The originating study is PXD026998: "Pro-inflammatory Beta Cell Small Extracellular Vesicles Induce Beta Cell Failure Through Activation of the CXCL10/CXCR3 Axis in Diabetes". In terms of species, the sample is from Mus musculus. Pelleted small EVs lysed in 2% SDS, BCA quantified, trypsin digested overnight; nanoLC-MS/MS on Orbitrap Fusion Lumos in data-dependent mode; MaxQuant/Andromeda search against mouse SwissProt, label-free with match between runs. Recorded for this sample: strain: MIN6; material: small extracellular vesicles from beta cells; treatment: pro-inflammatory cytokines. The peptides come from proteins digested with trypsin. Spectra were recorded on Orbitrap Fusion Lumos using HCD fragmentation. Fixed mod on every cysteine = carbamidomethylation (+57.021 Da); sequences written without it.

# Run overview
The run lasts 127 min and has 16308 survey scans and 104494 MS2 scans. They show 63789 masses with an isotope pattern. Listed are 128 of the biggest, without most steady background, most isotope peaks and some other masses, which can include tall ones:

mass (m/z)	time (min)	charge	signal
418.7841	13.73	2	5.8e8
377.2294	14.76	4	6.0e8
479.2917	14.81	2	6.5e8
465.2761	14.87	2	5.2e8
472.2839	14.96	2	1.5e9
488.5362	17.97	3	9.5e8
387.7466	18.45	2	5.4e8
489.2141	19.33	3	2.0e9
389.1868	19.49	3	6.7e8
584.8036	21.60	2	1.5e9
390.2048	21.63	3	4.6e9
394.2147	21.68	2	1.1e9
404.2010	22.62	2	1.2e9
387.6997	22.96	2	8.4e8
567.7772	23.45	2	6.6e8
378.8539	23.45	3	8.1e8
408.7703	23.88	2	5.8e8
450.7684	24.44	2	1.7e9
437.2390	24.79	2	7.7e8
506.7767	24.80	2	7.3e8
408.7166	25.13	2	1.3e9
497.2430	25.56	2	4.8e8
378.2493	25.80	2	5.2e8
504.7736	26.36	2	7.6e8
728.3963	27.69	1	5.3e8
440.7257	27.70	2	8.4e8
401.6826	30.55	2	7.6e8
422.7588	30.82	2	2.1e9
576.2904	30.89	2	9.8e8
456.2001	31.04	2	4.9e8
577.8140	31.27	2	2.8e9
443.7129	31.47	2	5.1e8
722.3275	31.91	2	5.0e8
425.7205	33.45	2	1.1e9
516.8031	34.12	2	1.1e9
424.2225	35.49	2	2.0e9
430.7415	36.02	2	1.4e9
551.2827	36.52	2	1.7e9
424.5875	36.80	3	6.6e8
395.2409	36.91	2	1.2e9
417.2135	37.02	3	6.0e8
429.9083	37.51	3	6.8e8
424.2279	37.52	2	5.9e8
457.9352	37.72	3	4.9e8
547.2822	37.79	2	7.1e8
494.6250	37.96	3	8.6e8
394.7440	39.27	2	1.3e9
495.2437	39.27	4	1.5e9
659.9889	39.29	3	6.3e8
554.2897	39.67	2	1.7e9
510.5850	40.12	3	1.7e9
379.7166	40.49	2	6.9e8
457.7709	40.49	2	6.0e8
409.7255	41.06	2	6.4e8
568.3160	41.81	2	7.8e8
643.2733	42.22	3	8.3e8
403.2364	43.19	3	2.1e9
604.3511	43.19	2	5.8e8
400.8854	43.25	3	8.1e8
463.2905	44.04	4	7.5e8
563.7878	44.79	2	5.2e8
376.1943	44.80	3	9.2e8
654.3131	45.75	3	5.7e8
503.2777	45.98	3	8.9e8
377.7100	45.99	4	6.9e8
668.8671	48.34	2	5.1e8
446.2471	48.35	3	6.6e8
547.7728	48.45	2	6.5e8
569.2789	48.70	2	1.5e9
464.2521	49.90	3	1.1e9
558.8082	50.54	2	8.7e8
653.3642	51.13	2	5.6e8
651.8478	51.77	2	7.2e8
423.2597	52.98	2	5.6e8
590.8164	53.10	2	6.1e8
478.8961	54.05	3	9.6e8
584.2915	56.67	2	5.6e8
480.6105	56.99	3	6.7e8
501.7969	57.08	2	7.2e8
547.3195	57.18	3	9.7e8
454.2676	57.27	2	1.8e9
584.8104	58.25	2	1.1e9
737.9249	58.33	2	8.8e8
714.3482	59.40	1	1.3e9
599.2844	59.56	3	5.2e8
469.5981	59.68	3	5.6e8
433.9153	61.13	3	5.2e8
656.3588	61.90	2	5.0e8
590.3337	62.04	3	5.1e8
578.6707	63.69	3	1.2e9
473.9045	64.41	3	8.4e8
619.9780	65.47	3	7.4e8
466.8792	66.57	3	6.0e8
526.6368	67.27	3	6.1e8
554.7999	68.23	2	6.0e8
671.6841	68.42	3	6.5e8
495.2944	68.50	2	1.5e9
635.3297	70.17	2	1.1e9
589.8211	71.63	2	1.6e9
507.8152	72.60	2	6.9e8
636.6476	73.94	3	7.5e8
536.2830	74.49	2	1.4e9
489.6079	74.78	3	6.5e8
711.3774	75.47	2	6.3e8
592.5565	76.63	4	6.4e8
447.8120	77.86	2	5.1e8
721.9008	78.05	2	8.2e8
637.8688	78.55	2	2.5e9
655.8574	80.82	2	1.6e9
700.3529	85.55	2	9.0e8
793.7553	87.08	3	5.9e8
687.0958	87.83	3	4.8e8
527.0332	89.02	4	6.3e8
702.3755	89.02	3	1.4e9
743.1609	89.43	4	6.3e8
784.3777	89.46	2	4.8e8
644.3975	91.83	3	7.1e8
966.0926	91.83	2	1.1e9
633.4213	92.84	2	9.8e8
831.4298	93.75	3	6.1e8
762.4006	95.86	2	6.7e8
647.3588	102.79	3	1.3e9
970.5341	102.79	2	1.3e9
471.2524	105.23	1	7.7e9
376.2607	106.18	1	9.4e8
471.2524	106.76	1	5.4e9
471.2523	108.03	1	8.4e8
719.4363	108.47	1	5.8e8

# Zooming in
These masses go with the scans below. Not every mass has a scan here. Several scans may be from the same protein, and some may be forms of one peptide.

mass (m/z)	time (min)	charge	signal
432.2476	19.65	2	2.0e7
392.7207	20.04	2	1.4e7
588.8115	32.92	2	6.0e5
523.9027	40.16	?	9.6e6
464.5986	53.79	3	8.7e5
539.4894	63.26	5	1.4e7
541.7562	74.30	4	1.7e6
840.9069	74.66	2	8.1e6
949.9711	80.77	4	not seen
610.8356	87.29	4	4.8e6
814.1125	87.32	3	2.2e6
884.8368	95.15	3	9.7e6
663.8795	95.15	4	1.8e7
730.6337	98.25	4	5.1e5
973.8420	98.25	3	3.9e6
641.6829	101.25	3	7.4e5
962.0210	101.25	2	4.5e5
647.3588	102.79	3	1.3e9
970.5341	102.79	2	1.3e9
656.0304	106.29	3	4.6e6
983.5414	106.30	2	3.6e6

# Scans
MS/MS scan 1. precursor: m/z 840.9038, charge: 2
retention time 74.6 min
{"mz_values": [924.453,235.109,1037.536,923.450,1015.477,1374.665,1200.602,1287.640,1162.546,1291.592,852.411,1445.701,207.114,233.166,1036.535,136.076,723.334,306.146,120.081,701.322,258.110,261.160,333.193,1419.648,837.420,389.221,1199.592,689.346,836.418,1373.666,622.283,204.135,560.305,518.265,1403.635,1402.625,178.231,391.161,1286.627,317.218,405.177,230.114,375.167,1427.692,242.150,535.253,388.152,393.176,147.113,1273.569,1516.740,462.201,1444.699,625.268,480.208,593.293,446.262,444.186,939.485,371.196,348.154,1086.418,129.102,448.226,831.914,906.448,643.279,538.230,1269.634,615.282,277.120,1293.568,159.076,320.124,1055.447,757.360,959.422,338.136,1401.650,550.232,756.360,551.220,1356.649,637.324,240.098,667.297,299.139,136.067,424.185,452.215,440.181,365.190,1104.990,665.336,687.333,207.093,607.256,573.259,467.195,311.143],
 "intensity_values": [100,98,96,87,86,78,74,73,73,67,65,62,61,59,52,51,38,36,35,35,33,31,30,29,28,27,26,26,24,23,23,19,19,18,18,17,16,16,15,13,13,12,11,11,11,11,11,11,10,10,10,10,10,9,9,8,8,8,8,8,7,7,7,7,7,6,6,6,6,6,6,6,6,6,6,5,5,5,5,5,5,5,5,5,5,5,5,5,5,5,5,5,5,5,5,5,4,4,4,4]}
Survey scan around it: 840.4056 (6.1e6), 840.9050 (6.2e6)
Candidates: no reliable match
Several fragments fit a peptide of similar m/z: YAASSYLSLTSSDWK [z=2] - 147.113 = y(1), 235.109 = b(2), 306.146 = b(3), 333.193 = y(2), 393.176 = b(4), 480.208 = b(5), 535.253 = y(4), 622.283 = y(5), 723.334 = y(6), 756.360 = b(7), 836.418 = y(7), 923.450 = y(8), 1036.535 = y(9), 1199.592 = y(10), 1286.627 = y(11), 1373.666 = y(12), 1444.699 = y(13)

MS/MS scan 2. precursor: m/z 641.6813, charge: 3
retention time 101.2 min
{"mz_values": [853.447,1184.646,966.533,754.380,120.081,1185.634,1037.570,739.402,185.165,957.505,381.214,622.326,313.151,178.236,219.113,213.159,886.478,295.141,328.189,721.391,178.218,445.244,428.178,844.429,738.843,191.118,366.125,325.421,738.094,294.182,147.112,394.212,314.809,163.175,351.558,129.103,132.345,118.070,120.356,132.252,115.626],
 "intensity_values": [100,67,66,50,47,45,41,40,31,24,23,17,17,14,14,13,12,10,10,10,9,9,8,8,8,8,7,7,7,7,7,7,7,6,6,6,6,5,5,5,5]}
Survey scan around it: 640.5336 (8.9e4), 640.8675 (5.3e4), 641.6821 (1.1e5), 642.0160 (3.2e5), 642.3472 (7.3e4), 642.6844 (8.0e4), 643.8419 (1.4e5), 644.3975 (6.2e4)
Candidates: {"VLDPNTVFALVN[Ammonia-loss]YISFK": 0.75}
Interpreted peaks: 147.112 = y(1), 294.182 = y(2), 381.214 = y(3), 754.380 = y(6), 853.447 = y(7), 966.533 = y(8), 1037.570 = y(9), 1184.646 = y(10), 213.159 = b(2), 328.189 = b(3), 739.402 = b(7), 886.478 = b(8), 957.505 = b(9), 129.103 = y(1)-H2O, 622.326 = b(6)-H2O, 721.391 = b(7)-H2O, 185.165 = a(2), 191.118 = int. FA-CO, 219.113 = int. FA, 295.141 = int. PNT-H2O, 313.151 = int. PNT, 428.178 = int. DPNT, 120.081 = F immonium

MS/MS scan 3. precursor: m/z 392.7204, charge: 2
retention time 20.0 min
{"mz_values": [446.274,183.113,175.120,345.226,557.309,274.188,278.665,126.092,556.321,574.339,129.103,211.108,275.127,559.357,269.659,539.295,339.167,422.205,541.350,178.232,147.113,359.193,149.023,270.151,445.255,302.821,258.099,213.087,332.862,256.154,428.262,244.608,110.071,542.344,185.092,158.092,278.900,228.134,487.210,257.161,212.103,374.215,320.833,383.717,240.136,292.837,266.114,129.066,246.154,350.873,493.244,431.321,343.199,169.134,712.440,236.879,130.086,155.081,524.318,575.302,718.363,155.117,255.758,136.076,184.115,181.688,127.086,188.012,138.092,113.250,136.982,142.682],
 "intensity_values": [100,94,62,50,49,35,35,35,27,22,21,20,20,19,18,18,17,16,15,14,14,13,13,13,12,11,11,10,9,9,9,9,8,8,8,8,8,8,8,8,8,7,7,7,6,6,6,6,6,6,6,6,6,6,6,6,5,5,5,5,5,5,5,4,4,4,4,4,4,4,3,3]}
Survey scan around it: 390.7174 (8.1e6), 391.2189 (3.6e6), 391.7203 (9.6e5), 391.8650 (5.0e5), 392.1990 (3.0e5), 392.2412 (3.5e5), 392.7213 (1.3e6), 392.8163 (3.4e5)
Candidates: {"SPPGTAVR": 0.95}
Source protein: Serine/threonine-protein phosphatase 6 regulatory ankyrin repeat subunit B (Ankrd44, B2RXR6)
Interpreted peaks: 175.120 = y(1), 274.188 = y(2), 345.226 = y(3), 446.274 = y(4), 185.092 = b(2), 339.167 = b(4), 158.092 = y(1)-NH3, 257.161 = y(2)-NH3, 428.262 = y(4)-H2O, 422.205 = b(5)-H2O, 493.244 = b(6)-H2O, 383.717 = precursor-H2O^2

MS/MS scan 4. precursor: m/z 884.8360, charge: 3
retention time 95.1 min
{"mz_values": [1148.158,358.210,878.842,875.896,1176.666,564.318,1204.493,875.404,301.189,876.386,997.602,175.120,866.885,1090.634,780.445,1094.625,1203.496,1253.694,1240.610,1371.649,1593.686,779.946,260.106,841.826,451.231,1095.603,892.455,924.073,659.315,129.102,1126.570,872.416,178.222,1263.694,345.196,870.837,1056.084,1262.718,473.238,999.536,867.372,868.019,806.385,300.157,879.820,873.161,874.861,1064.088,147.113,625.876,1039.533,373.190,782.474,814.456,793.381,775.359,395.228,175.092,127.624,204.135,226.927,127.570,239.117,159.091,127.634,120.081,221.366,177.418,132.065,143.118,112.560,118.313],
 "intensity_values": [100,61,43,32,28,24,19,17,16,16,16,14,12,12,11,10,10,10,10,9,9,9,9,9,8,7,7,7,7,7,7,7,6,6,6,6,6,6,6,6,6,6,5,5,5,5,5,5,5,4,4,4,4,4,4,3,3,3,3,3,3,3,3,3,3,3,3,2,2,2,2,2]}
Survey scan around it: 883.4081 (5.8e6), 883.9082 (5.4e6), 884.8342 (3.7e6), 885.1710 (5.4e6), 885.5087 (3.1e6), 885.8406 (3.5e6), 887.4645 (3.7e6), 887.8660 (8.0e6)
Candidates: {"EGLLLLSRPDRVTIGLLFWDGPGK": 0.99}
Interpreted peaks: 147.113 = y(1), 204.135 = y(2), 301.189 = y(3), 358.210 = y(4), 473.238 = y(5), 659.315 = y(6), 806.385 = y(7), 779.946 = y(14)^2, 1064.088 = y(19)^2, 841.826 = y(23)^3, 300.157 = b(3), 1094.625 = b(10), 625.876 = b(11)^2, 782.474 = b(14)^2, 924.073 = b(17)^2, 997.602 = b(18)^2, 1090.634 = b(19)^2, 1148.158 = b(20)^2, 1176.666 = b(21)^2, 1253.694 = b(23)^2, 129.102 = y(1)-H2O, 451.231 = y(8)-H2O^2, 395.228 = b(4)-H2O, 878.842 = precursor-H2O^3, 120.081 = F immonium, 159.091 = W immonium, 780.445 = y(14)^2 13C

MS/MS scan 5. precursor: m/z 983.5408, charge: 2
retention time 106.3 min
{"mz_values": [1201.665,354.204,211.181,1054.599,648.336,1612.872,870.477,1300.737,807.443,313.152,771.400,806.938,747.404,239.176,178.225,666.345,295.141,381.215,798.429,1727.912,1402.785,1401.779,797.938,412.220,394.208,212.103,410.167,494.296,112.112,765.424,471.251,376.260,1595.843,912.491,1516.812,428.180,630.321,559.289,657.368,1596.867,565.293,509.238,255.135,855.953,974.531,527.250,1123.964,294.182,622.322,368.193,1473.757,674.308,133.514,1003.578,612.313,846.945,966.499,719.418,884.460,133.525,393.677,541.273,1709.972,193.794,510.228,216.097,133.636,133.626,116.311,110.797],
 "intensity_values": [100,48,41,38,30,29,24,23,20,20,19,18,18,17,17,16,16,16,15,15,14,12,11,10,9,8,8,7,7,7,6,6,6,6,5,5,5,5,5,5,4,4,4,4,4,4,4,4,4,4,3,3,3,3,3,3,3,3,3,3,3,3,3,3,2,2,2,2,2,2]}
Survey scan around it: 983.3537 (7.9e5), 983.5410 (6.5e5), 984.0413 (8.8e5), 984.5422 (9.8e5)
Candidates: {"[Delta:H(2)C(2)]-VLDPNTVFALVNYISFK": 0.85}
Interpreted peaks: 294.182 = y(2), 381.215 = y(3), 494.296 = y(4), 657.368 = y(5), 771.400 = y(6), 870.477 = y(7), 1054.599 = y(9), 1201.665 = y(10), 1300.737 = y(11), 1401.779 = y(12), 1612.872 = y(14), 806.938 = y(14)^2, 1727.912 = y(15), 239.176 = b(2), 354.204 = b(3), 565.293 = b(5), 666.345 = b(6), 765.424 = b(7), 912.491 = b(8), 1595.843 = y(14)-NH3, 797.938 = y(14)-H2O^2, 798.429 = y(14)-NH3^2, 855.953 = y(15)-NH3^2, 648.336 = b(6)-H2O, 747.404 = b(7)-H2O, 966.499 = b(9)-NH3, 211.181 = a(2), 974.531 = precursor-H2O^2, 212.103 = int. PN, 216.097 = int. NT, 295.141 = int. PNT-H2O, 313.152 = int. PNT, 412.220 = int. PNTV, 428.180 = int. DPNT, 559.289 = int. PNTVF, 807.443 = y(14)^2 13C, 1402.785 = y(12) 13C

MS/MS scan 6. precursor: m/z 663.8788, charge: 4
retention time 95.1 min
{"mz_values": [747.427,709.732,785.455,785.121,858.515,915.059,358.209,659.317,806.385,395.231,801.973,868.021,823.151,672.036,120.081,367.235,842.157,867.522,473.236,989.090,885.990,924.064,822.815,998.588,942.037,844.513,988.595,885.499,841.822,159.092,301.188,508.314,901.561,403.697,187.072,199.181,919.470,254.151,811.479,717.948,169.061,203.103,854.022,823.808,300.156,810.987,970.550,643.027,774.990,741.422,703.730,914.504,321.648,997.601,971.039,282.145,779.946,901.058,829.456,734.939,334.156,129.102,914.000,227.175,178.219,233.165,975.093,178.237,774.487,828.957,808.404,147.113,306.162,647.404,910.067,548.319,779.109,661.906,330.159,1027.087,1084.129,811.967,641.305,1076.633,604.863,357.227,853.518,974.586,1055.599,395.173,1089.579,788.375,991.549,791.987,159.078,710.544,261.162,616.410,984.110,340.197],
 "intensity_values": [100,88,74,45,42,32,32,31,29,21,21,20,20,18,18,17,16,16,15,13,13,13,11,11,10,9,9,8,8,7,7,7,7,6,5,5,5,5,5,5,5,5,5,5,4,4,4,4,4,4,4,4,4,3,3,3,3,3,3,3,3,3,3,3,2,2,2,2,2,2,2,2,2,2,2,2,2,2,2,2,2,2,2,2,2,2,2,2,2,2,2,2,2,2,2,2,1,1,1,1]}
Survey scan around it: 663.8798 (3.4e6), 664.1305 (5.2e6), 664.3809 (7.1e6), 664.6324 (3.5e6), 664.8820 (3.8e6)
Same neutral mass as scan 4, at another charge and at about the same time. Shared peaks include scan 4's y(1), y(3), y(4), y(5), y(6), y(7), y(14)^2 and y(23)^3.
Candidates: {"EGLLLLSRPDRVTIGLLFWDGPGK": 0.99}
Interpreted peaks: 147.113 = y(1), 301.188 = y(3), 358.209 = y(4), 473.236 = y(5), 659.317 = y(6), 330.159 = y(6)^2, 806.385 = y(7), 403.697 = y(7)^2, 919.470 = y(8), 1089.579 = y(10), 779.946 = y(14)^2, 885.990 = y(16)^2, 643.027 = y(17)^3, 672.036 = y(18)^3, 709.732 = y(19)^3, 747.427 = y(20)^3, 785.121 = y(21)^3, 822.815 = y(22)^3, 841.822 = y(23)^3, 187.072 = b(2), 300.156 = b(3), 810.987 = b(15)^2, 867.522 = b(16)^2, 924.064 = b(17)^2, 997.601 = b(18)^2, 129.102 = y(1)-H2O, 340.197 = y(4)-H2O, 641.305 = y(6)-H2O, 321.648 = y(6)-NH3^2, 788.375 = y(7)-H2O, 169.061 = b(2)-H2O, 282.145 = b(3)-H2O, 395.231 = b(4)-H2O, 508.314 = b(5)-H2O, 801.973 = b(15)-H2O^2, 858.515 = b(16)-H2O^2, 915.059 = b(17)-H2O^2, 988.595 = b(18)-H2O^2, 989.090 = b(18)-NH3^2, 159.078 = a(2), 199.181 = int. LL-CO, 227.175 = int. LL, 233.165 = int. LF-CO, 261.162 = int. LF, 306.162 = int. FW-CO, 334.156 = int. FW, 357.227 = int. LSR, 120.081 = F immonium, 159.092 = W immonium, 785.455 = y(21)^3 13C, 823.151 = y(22)^3 13C, 842.157 = y(23)^3 13C, 868.021 = b(16)^2 13C

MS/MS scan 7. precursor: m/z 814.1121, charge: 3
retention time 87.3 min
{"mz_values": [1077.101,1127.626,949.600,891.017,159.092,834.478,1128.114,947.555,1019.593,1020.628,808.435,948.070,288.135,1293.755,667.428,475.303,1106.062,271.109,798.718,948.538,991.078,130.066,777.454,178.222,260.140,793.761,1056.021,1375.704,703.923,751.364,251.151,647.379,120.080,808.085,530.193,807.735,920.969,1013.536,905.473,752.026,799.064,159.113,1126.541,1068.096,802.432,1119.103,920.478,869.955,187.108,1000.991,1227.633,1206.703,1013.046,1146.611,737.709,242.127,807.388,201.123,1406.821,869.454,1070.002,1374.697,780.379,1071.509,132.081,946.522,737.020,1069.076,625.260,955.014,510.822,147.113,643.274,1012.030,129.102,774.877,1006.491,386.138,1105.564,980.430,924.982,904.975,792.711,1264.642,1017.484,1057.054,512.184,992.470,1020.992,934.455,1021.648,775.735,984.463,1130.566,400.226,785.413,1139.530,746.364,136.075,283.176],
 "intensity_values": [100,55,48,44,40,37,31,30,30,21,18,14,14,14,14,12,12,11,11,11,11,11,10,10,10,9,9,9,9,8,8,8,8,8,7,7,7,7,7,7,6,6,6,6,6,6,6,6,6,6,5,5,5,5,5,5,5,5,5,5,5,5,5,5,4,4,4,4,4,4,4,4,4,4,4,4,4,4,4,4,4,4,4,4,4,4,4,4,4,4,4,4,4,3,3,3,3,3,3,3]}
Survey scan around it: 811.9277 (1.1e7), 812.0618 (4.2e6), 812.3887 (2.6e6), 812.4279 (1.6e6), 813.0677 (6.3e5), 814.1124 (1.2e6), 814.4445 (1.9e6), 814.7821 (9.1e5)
Candidates: {"WTDGSIINFISWAPGKPRPIGK": 0.99}
Interpreted peaks: 147.113 = y(1), 159.113 = y(3)^2, 667.428 = y(6), 949.600 = y(9), 475.303 = y(9)^2, 1020.628 = y(10), 510.822 = y(10)^2, 1206.703 = y(11), 1293.755 = y(12), 647.379 = y(12)^2, 1406.821 = y(13), 703.923 = y(13)^2, 777.454 = y(14)^2, 834.478 = y(15)^2, 891.017 = y(16)^2, 947.555 = y(17)^2, 991.078 = y(18)^2, 1019.593 = y(19)^2, 1077.101 = y(20)^2, 1127.626 = y(21)^2, 288.135 = b(2), 1119.103 = b(20)^2, 129.102 = y(1)-H2O, 187.108 = y(2)-NH3, 1068.096 = y(20)-H2O^2, 1017.484 = b(9)-NH3, 1130.566 = b(10)-NH3, 260.140 = a(2), 808.435 = precursor-NH3^3, 201.123 = int. SI, 283.176 = int. PGK, 120.080 = F immonium, 159.092 = W immonium

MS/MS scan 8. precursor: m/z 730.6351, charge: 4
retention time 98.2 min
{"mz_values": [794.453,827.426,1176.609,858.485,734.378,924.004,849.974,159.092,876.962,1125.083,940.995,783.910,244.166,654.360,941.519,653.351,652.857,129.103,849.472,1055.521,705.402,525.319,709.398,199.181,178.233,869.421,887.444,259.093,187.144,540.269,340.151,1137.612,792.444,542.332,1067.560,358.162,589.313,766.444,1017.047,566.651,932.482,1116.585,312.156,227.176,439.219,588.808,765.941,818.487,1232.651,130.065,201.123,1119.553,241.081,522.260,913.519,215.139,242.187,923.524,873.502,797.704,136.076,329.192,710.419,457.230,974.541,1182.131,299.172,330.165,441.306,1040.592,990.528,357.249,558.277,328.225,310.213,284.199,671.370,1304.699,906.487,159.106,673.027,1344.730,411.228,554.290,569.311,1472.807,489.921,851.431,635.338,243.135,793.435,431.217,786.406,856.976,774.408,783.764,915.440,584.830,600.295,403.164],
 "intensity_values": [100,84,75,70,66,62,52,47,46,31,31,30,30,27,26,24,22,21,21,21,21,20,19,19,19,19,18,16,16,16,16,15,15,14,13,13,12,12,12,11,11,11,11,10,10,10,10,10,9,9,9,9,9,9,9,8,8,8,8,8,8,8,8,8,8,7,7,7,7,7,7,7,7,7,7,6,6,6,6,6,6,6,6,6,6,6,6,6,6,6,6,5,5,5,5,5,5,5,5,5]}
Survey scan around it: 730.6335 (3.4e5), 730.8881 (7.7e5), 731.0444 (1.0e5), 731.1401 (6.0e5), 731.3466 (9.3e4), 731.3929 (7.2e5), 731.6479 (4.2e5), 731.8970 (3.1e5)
Candidates: {"EEVVTIDTWMQGLLKPTCLYGQLPK": 0.99}
Source protein: Glutathione S-transferase P 1 (Gstp1, P19157) (or a close relative)
Interpreted peaks: 244.166 = y(2), 357.249 = y(3), 542.332 = y(5), 705.402 = y(6), 818.487 = y(7), 1176.609 = y(10), 588.808 = y(10)^2, 1304.699 = y(11), 652.857 = y(11)^2, 709.398 = y(12)^2, 765.941 = y(13)^2, 794.453 = y(14)^2, 858.485 = y(15)^2, 924.004 = y(16)^2, 1017.047 = y(17)^2, 1067.560 = y(18)^2, 1125.083 = y(19)^2, 259.093 = b(2), 358.162 = b(3), 457.230 = b(4), 558.277 = b(5), 671.370 = b(6), 887.444 = b(8), 129.103 = y(1)-H2O, 849.472 = y(15)-H2O^2, 849.974 = y(15)-NH3^2, 241.081 = b(2)-H2O, 340.151 = b(3)-H2O, 439.219 = b(4)-H2O, 540.269 = b(5)-H2O, 653.351 = b(6)-H2O, 869.421 = b(8)-H2O, 1055.521 = b(9)-H2O, 330.165 = a(3), 187.144 = int. TI-CO, 201.123 = int. VT, 215.139 = int. TI, 242.187 = int. LK, 284.199 = int. GLL, 299.172 = int. QGL, 403.164 = int. DTW, 431.217 = int. TIDT, 136.076 = Y immonium, 159.092 = W immonium, 589.313 = y(10)^2 13C, 766.444 = y(13)^2 13C
Looks chimeric with: IITILEEEVQVSVCGLYTYGKPVPGR [z=4] - 227.176 = b(2), 328.225 = b(3), 329.192 = y(3), 441.306 = b(4), 525.319 = y(5), 873.502 = y(8), 941.519 = b(8), 974.541 = y(9), 1040.592 = b(9), 1137.612 = y(10)

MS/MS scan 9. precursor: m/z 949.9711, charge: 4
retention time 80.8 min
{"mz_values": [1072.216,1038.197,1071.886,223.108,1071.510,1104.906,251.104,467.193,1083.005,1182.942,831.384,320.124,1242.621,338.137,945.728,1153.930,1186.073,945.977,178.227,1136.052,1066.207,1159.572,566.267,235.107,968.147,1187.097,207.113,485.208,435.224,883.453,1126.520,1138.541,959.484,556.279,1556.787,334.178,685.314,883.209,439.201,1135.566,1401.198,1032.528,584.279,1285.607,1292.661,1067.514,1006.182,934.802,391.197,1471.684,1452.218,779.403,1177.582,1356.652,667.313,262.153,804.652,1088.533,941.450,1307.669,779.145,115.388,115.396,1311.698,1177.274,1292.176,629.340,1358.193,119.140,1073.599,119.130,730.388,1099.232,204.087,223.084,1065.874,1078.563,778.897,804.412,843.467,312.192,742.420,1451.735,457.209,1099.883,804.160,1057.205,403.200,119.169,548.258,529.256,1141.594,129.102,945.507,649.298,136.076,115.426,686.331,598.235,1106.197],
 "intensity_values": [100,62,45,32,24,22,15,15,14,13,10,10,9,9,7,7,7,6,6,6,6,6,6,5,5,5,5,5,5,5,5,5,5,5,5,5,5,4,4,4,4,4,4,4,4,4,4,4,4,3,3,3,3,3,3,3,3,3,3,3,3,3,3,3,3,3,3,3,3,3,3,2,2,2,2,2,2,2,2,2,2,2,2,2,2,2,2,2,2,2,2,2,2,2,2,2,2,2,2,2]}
Candidates: {"SYSFVTPLTSMVITKPEGQEQSQVAEKPVEDESR": 0.99}
Interpreted peaks: 262.153 = y(2), 391.197 = y(3), 831.384 = y(7), 959.484 = y(8), 1088.533 = y(9), 1159.572 = y(10), 1071.510 = y(19)^2, 1135.566 = y(20)^2, 1186.073 = y(21)^2, 1242.621 = y(22)^2, 1292.176 = y(23)^2, 1401.198 = y(25)^2, 1451.735 = y(26)^2, 968.147 = y(26)^3, 1556.787 = y(28)^2, 1038.197 = y(28)^3, 1071.886 = y(29)^3, 1104.906 = y(30)^3, 1153.930 = y(31)^3, 1182.942 = y(32)^3, 251.104 = b(2), 338.137 = b(3), 485.208 = b(4), 584.279 = b(5), 685.314 = b(6), 1177.582 = y(21)-NH3^2, 320.124 = b(3)-H2O, 467.193 = b(4)-H2O, 566.267 = b(5)-H2O, 667.313 = b(6)-H2O, 223.108 = a(2), 457.209 = a(4), 556.279 = a(5), 945.728 = precursor-NH3^4, 312.192 = int. TPL, 334.178 = int. SFV, 629.340 = int. PLTSMV, 136.076 = Y immonium, 945.977 = precursor-NH3^4 13C, 1072.216 = y(29)^3 13C

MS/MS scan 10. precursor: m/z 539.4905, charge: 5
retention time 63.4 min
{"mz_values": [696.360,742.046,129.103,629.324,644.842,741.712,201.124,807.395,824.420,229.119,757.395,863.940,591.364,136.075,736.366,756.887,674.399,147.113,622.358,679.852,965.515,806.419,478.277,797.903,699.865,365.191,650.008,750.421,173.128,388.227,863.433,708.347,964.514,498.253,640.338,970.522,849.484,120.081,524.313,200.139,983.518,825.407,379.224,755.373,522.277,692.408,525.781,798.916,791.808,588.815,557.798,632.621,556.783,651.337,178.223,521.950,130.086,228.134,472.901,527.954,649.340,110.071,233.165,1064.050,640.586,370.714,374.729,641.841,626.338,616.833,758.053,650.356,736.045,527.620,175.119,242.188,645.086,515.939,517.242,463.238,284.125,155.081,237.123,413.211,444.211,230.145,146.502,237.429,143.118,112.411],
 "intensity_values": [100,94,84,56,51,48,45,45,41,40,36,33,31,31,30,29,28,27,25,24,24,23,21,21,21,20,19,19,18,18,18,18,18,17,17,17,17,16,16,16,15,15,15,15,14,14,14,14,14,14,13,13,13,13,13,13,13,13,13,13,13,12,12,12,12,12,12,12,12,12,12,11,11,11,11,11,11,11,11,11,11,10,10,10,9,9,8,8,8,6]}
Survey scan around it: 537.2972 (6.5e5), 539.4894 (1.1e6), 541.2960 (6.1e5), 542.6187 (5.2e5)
Candidates: {"VELKPGETLNVNFHLRTDPGEQAK isolated at M+1": 0.98}
Interpreted peaks: 147.113 = y(1), 629.324 = y(6), 557.798 = y(10)^2, 626.338 = y(11)^2, 699.865 = y(12)^2, 756.887 = y(13)^2, 806.419 = y(14)^2, 863.433 = y(15)^2, 970.522 = y(17)^2, 741.712 = y(20)^3, 229.119 = b(2), 650.356 = b(17)^3, 129.103 = y(1)-H2O, 130.086 = y(1)-NH3, 200.139 = y(2)-H2O, 797.903 = y(14)-NH3^2, 201.124 = a(2), 284.125 = int. PGE, 110.071 = H immonium, 120.081 = F immonium, 742.046 = y(20)^3 13C, 757.395 = y(13)^2 13C, 863.940 = y(15)^2 13C

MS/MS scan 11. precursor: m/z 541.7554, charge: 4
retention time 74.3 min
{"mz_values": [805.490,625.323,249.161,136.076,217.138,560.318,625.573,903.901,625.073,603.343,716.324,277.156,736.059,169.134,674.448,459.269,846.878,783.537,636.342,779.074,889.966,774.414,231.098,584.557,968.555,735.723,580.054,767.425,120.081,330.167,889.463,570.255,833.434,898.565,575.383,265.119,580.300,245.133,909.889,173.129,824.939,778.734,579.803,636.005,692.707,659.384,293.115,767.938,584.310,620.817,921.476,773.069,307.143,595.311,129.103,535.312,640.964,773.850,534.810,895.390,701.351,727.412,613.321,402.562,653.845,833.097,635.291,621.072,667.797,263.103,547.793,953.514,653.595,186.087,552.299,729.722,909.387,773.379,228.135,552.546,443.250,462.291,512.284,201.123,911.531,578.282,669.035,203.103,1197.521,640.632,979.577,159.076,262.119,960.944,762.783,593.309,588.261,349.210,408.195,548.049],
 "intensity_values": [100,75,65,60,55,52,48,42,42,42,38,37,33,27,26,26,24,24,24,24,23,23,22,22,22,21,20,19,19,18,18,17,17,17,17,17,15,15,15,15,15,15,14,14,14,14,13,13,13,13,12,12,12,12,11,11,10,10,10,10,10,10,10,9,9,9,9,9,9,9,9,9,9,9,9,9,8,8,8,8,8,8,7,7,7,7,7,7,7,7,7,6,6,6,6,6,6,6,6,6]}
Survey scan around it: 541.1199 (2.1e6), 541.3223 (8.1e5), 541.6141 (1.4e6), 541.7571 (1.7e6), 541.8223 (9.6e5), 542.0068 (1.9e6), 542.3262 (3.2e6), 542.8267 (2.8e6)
Candidates: {"IMINFNPHFDLEDRDCK": 0.90}
Source protein: Neuropilin-1 (Nrp1, P97333)
Interpreted peaks: 307.143 = y(2), 1197.521 = y(9), 667.797 = y(10)^2, 716.324 = y(11)^2, 846.878 = y(13)^2, 903.901 = y(14)^2, 640.632 = y(15)^3, 245.133 = b(2), 129.103 = y(1)-H2O, 895.390 = y(14)-NH3^2, 217.138 = a(2), 120.081 = F immonium, 640.964 = y(15)^3 13C

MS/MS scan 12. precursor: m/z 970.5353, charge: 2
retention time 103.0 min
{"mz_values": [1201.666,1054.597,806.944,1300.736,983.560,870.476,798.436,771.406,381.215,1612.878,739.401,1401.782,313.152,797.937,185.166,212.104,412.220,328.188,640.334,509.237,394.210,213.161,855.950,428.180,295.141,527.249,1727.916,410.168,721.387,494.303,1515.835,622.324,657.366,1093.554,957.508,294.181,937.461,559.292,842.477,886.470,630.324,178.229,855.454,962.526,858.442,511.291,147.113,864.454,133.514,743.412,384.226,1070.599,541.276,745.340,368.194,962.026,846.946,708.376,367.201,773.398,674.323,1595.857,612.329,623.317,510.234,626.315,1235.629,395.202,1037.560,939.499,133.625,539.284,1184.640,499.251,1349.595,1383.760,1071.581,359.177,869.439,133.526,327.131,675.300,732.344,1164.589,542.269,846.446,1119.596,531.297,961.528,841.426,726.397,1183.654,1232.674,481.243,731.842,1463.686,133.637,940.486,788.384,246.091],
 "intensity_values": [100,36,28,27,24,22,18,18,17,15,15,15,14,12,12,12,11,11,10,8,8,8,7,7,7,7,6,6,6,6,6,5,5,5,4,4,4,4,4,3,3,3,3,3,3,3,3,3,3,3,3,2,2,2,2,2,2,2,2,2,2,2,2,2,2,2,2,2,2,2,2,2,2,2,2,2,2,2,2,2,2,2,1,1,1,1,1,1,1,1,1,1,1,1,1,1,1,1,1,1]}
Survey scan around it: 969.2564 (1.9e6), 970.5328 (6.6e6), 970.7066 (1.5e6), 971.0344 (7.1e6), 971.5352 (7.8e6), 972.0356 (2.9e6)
Compared with scan 5, this peptide measures about 26.01 Da lighter. Shared peaks include scan 5's y(7), y(9), y(10), y(11), y(12), y(14), y(14)^2 and y(15). Moved by the same mass: scan 5's b(2) to 213.161, b(3) to 328.188, b(5) to 539.284, b(6) to 640.334, b(7) to 739.401.
Candidates: {"VLDPNTVFALVNYISFK": 0.99}
Interpreted peaks: 147.113 = y(1), 294.181 = y(2), 381.215 = y(3), 494.303 = y(4), 657.366 = y(5), 771.406 = y(6), 870.476 = y(7), 983.560 = y(8), 1054.597 = y(9), 1201.666 = y(10), 1300.736 = y(11), 1401.782 = y(12), 1515.835 = y(13), 1612.878 = y(14), 806.944 = y(14)^2, 1727.916 = y(15), 864.454 = y(15)^2, 213.161 = b(2), 328.188 = b(3), 539.284 = b(5), 640.334 = b(6), 739.401 = b(7), 886.470 = b(8), 957.508 = b(9), 1070.599 = b(10), 1183.654 = y(10)-H2O, 1184.640 = y(10)-NH3, 1595.857 = y(14)-NH3, 797.937 = y(14)-H2O^2, 798.436 = y(14)-NH3^2, 855.454 = y(15)-H2O^2, 855.950 = y(15)-NH3^2, 622.324 = b(6)-H2O, 721.387 = b(7)-H2O, 869.439 = b(8)-NH3, 939.499 = b(9)-H2O, 940.486 = b(9)-NH3, 185.166 = a(2), 511.291 = a(5), 961.528 = precursor-H2O^2, 962.026 = precursor-NH3^2, 212.104 = int. PN, 295.141 = int. PNT-H2O, 313.152 = int. PNT, 327.131 = int. DPN, 412.220 = int. PNTV, 428.180 = int. DPNT, 559.292 = int. PNTVF, 630.324 = int. PNTVFA, 962.526 = precursor-NH3^2 13C

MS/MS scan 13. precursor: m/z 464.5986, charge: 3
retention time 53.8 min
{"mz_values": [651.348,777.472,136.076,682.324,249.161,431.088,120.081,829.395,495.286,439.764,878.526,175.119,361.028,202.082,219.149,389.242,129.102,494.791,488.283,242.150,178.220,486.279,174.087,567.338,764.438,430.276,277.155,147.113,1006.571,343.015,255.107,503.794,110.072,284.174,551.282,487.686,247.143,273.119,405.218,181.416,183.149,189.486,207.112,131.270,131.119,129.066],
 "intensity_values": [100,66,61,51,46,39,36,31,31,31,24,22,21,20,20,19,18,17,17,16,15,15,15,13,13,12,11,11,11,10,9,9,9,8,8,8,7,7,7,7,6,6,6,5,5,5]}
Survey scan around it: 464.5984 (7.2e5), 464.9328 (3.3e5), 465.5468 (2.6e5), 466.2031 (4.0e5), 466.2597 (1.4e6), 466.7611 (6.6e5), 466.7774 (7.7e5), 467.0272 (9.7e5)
Candidates: {"NSALQTPLHIAAR": 0.99}
Source protein: Serine/threonine-protein phosphatase 6 regulatory ankyrin repeat subunit B (Ankrd44, B2RXR6)
Interpreted peaks: 175.119 = y(1), 430.276 = y(4), 567.338 = y(5), 284.174 = y(5)^2, 777.472 = y(7), 389.242 = y(7)^2, 878.526 = y(8), 439.764 = y(8)^2, 1006.571 = y(9), 503.794 = y(9)^2, 202.082 = b(2), 273.119 = b(3), 494.791 = y(9)-H2O^2, 495.286 = y(9)-NH3^2, 255.107 = b(3)-H2O, 174.087 = a(2), 110.072 = H immonium

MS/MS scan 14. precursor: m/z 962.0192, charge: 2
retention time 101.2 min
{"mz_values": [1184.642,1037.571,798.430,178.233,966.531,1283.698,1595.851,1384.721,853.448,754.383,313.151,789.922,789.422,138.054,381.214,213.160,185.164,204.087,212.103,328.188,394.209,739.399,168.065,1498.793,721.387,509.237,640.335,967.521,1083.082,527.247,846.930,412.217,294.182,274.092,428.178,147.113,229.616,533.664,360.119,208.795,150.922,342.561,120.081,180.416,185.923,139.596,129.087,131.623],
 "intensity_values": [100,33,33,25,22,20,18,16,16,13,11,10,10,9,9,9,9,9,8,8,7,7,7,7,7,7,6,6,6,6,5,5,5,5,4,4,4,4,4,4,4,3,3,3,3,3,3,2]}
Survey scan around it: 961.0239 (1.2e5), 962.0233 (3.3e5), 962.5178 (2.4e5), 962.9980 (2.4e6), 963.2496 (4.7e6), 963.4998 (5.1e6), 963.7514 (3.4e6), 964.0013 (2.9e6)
Relative to scan 12, this peptide measures about 17.03 Da lighter. The peaks in common include scan 12's b(2), b(3), b(6), b(7), y(1), y(2) and y(3). Moved by the same mass: that scan's y(6) to 754.383, y(7) to 853.448, y(8) to 966.531, y(9) to 1037.571, y(10) to 1184.642.
Candidates: {"VLDPNTVFALVN[Ammonia-loss]YISFK": 0.70}
Interpreted peaks: 147.113 = y(1), 294.182 = y(2), 381.214 = y(3), 754.383 = y(6), 853.448 = y(7), 966.531 = y(8), 1037.571 = y(9), 1184.642 = y(10), 1283.698 = y(11), 1498.793 = y(13), 1595.851 = y(14), 798.430 = y(14)^2, 213.160 = b(2), 328.188 = b(3), 640.335 = b(6), 739.399 = b(7), 789.422 = y(14)-H2O^2, 789.922 = y(14)-NH3^2, 846.930 = y(15)-H2O^2, 721.387 = b(7)-H2O, 185.164 = a(2), 212.103 = int. PN, 313.151 = int. PNT, 412.217 = int. PNTV, 428.178 = int. DPNT, 120.081 = F immonium

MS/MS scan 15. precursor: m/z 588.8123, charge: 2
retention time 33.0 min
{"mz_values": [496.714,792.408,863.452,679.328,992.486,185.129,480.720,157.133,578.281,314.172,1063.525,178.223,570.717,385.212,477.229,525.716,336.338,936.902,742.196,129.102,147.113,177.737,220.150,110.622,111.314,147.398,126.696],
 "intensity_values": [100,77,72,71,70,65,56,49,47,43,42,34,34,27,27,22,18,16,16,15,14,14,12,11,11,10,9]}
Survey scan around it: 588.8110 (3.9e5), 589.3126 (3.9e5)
Candidates: {"LAEALTTSQN[Deamidated]K": 0.85, "LAEALTTSQ[Deamidated]NK": 0.15}
Interpreted peaks for the first candidate: 147.113 = y(1), 477.229 = y(4), 578.281 = y(5), 679.328 = y(6), 792.408 = y(7), 863.452 = y(8), 992.486 = y(9), 1063.525 = y(10), 185.129 = b(2), 314.172 = b(3), 385.212 = b(4), 129.102 = y(1)-H2O, 157.133 = a(2)

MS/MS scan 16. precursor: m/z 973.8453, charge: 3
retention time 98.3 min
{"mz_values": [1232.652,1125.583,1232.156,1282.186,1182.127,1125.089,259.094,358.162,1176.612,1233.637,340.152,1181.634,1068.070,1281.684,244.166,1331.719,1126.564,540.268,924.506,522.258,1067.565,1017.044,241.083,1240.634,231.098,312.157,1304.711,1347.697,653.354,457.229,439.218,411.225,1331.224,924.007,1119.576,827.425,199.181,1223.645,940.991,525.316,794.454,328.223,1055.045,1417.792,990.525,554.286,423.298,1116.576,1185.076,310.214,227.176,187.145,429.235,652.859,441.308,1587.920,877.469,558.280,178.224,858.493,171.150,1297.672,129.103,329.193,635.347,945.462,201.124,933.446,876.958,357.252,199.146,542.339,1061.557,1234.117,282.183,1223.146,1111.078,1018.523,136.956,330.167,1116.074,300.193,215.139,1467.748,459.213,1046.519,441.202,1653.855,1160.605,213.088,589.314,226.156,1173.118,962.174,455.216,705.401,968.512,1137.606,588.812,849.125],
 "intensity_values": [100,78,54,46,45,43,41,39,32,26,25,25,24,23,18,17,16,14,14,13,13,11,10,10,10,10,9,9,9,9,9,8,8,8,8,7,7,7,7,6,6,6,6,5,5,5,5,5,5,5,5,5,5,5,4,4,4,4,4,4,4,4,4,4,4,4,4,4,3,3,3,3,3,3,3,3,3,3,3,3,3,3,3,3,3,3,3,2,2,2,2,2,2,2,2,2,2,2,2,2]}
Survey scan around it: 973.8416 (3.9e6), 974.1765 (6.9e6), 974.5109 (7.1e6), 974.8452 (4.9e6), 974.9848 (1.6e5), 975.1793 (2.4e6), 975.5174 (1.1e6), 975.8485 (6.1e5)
Same neutral mass as scan 8, in a different charge state and at about the same time. Shared peaks include scan 8's y(11), y(11)^2, y(14)^2, y(15)^2, y(16)^2, y(17)^2, y(18)^2 and y(19)^2.
Candidates: {"EEVVTIDTWMQGLLKPTCLYGQLPK": 0.99}
Source protein: Glutathione S-transferase P 1 (Gstp1, P19157) (or a close relative)
Interpreted peaks: 244.166 = y(2), 357.252 = y(3), 542.339 = y(5), 705.401 = y(6), 1176.612 = y(10), 588.812 = y(10)^2, 1304.711 = y(11), 652.859 = y(11)^2, 1417.792 = y(12), 1587.920 = y(14), 794.454 = y(14)^2, 858.493 = y(15)^2, 924.007 = y(16)^2, 1017.044 = y(17)^2, 1067.565 = y(18)^2, 1125.089 = y(19)^2, 1181.634 = y(20)^2, 1232.156 = y(21)^2, 1281.684 = y(22)^2, 1331.224 = y(23)^2, 259.094 = b(2), 358.162 = b(3), 457.229 = b(4), 558.280 = b(5), 129.103 = y(1)-H2O, 226.156 = y(2)-H2O, 1061.557 = y(9)-H2O, 1116.074 = y(19)-H2O^2, 1116.576 = y(19)-NH3^2, 1173.118 = y(20)-NH3^2, 1223.146 = y(21)-H2O^2, 1223.645 = y(21)-NH3^2, 241.083 = b(2)-H2O, 340.152 = b(3)-H2O, 439.218 = b(4)-H2O, 540.268 = b(5)-H2O, 653.354 = b(6)-H2O, 231.098 = a(2), 330.167 = a(3), 429.235 = a(4), 171.150 = int. VV-CO, 187.145 = int. TI-CO, 199.146 = int. VV, 201.124 = int. VT, 215.139 = int. TI, 282.183 = int. VVT-H2O, 300.193 = int. VVT, 589.314 = y(10)^2 13C, 924.506 = y(16)^2 13C, 1068.070 = y(18)^2 13C, 1125.583 = y(19)^2 13C, 1182.127 = y(20)^2 13C, 1232.652 = y(21)^2 13C, 1282.186 = y(22)^2 13C, 1331.719 = y(23)^2 13C
Looks chimeric with: IITILEEEVQVSVCGLYTYGKPVPGR [z=3] - 227.176 = b(2), 328.223 = b(3), 329.193 = y(3), 441.308 = b(4), 525.316 = y(5), 1137.606 = y(10), 1467.748 = y(13), 1653.855 = y(15)

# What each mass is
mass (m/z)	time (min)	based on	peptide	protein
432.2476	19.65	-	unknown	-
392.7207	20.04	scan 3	SPPGTAVR	Ankrd44
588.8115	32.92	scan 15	LAEALTTSQN[Deamidated]K (site uncertain)	-
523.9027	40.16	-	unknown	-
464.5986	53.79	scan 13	NSALQTPLHIAAR	Ankrd44
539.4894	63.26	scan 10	VELKPGETLNVNFHLRTDPGEQAK isolated at M+1	-
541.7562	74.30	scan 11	IMINFNPHFDLEDRDCK	Nrp1
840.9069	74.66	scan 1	unknown	-
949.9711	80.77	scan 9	SYSFVTPLTSMVITKPEGQEQSQVAEKPVEDESR	-
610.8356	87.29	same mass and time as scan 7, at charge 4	WTDGSIINFISWAPGKPRPIGK	-
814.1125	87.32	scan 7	WTDGSIINFISWAPGKPRPIGK	-
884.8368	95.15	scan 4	EGLLLLSRPDRVTIGLLFWDGPGK	-
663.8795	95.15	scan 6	EGLLLLSRPDRVTIGLLFWDGPGK	-
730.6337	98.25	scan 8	EEVVTIDTWMQGLLKPTCLYGQLPK	Gstp1 (or a close relative)
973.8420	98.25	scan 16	EEVVTIDTWMQGLLKPTCLYGQLPK	Gstp1 (or a close relative)
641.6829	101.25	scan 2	VLDPNTVFALVN[Ammonia-loss]YISFK (uncertain)	-
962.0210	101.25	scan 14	VLDPNTVFALVN[Ammonia-loss]YISFK (uncertain)	-
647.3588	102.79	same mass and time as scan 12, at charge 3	VLDPNTVFALVNYISFK	-
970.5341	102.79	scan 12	VLDPNTVFALVNYISFK	-
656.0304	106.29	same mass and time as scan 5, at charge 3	[Delta:H(2)C(2)]-VLDPNTVFALVNYISFK	-
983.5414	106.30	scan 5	[Delta:H(2)C(2)]-VLDPNTVFALVNYISFK	-

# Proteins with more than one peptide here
- Scans 3 and 13: 2 peptides of Serine/threonine-protein phosphatase 6 regulatory ankyrin repeat subunit B (Ankrd44, B2RXR6). These scans cover residues 939-951 and 983-990 of its 993 residues.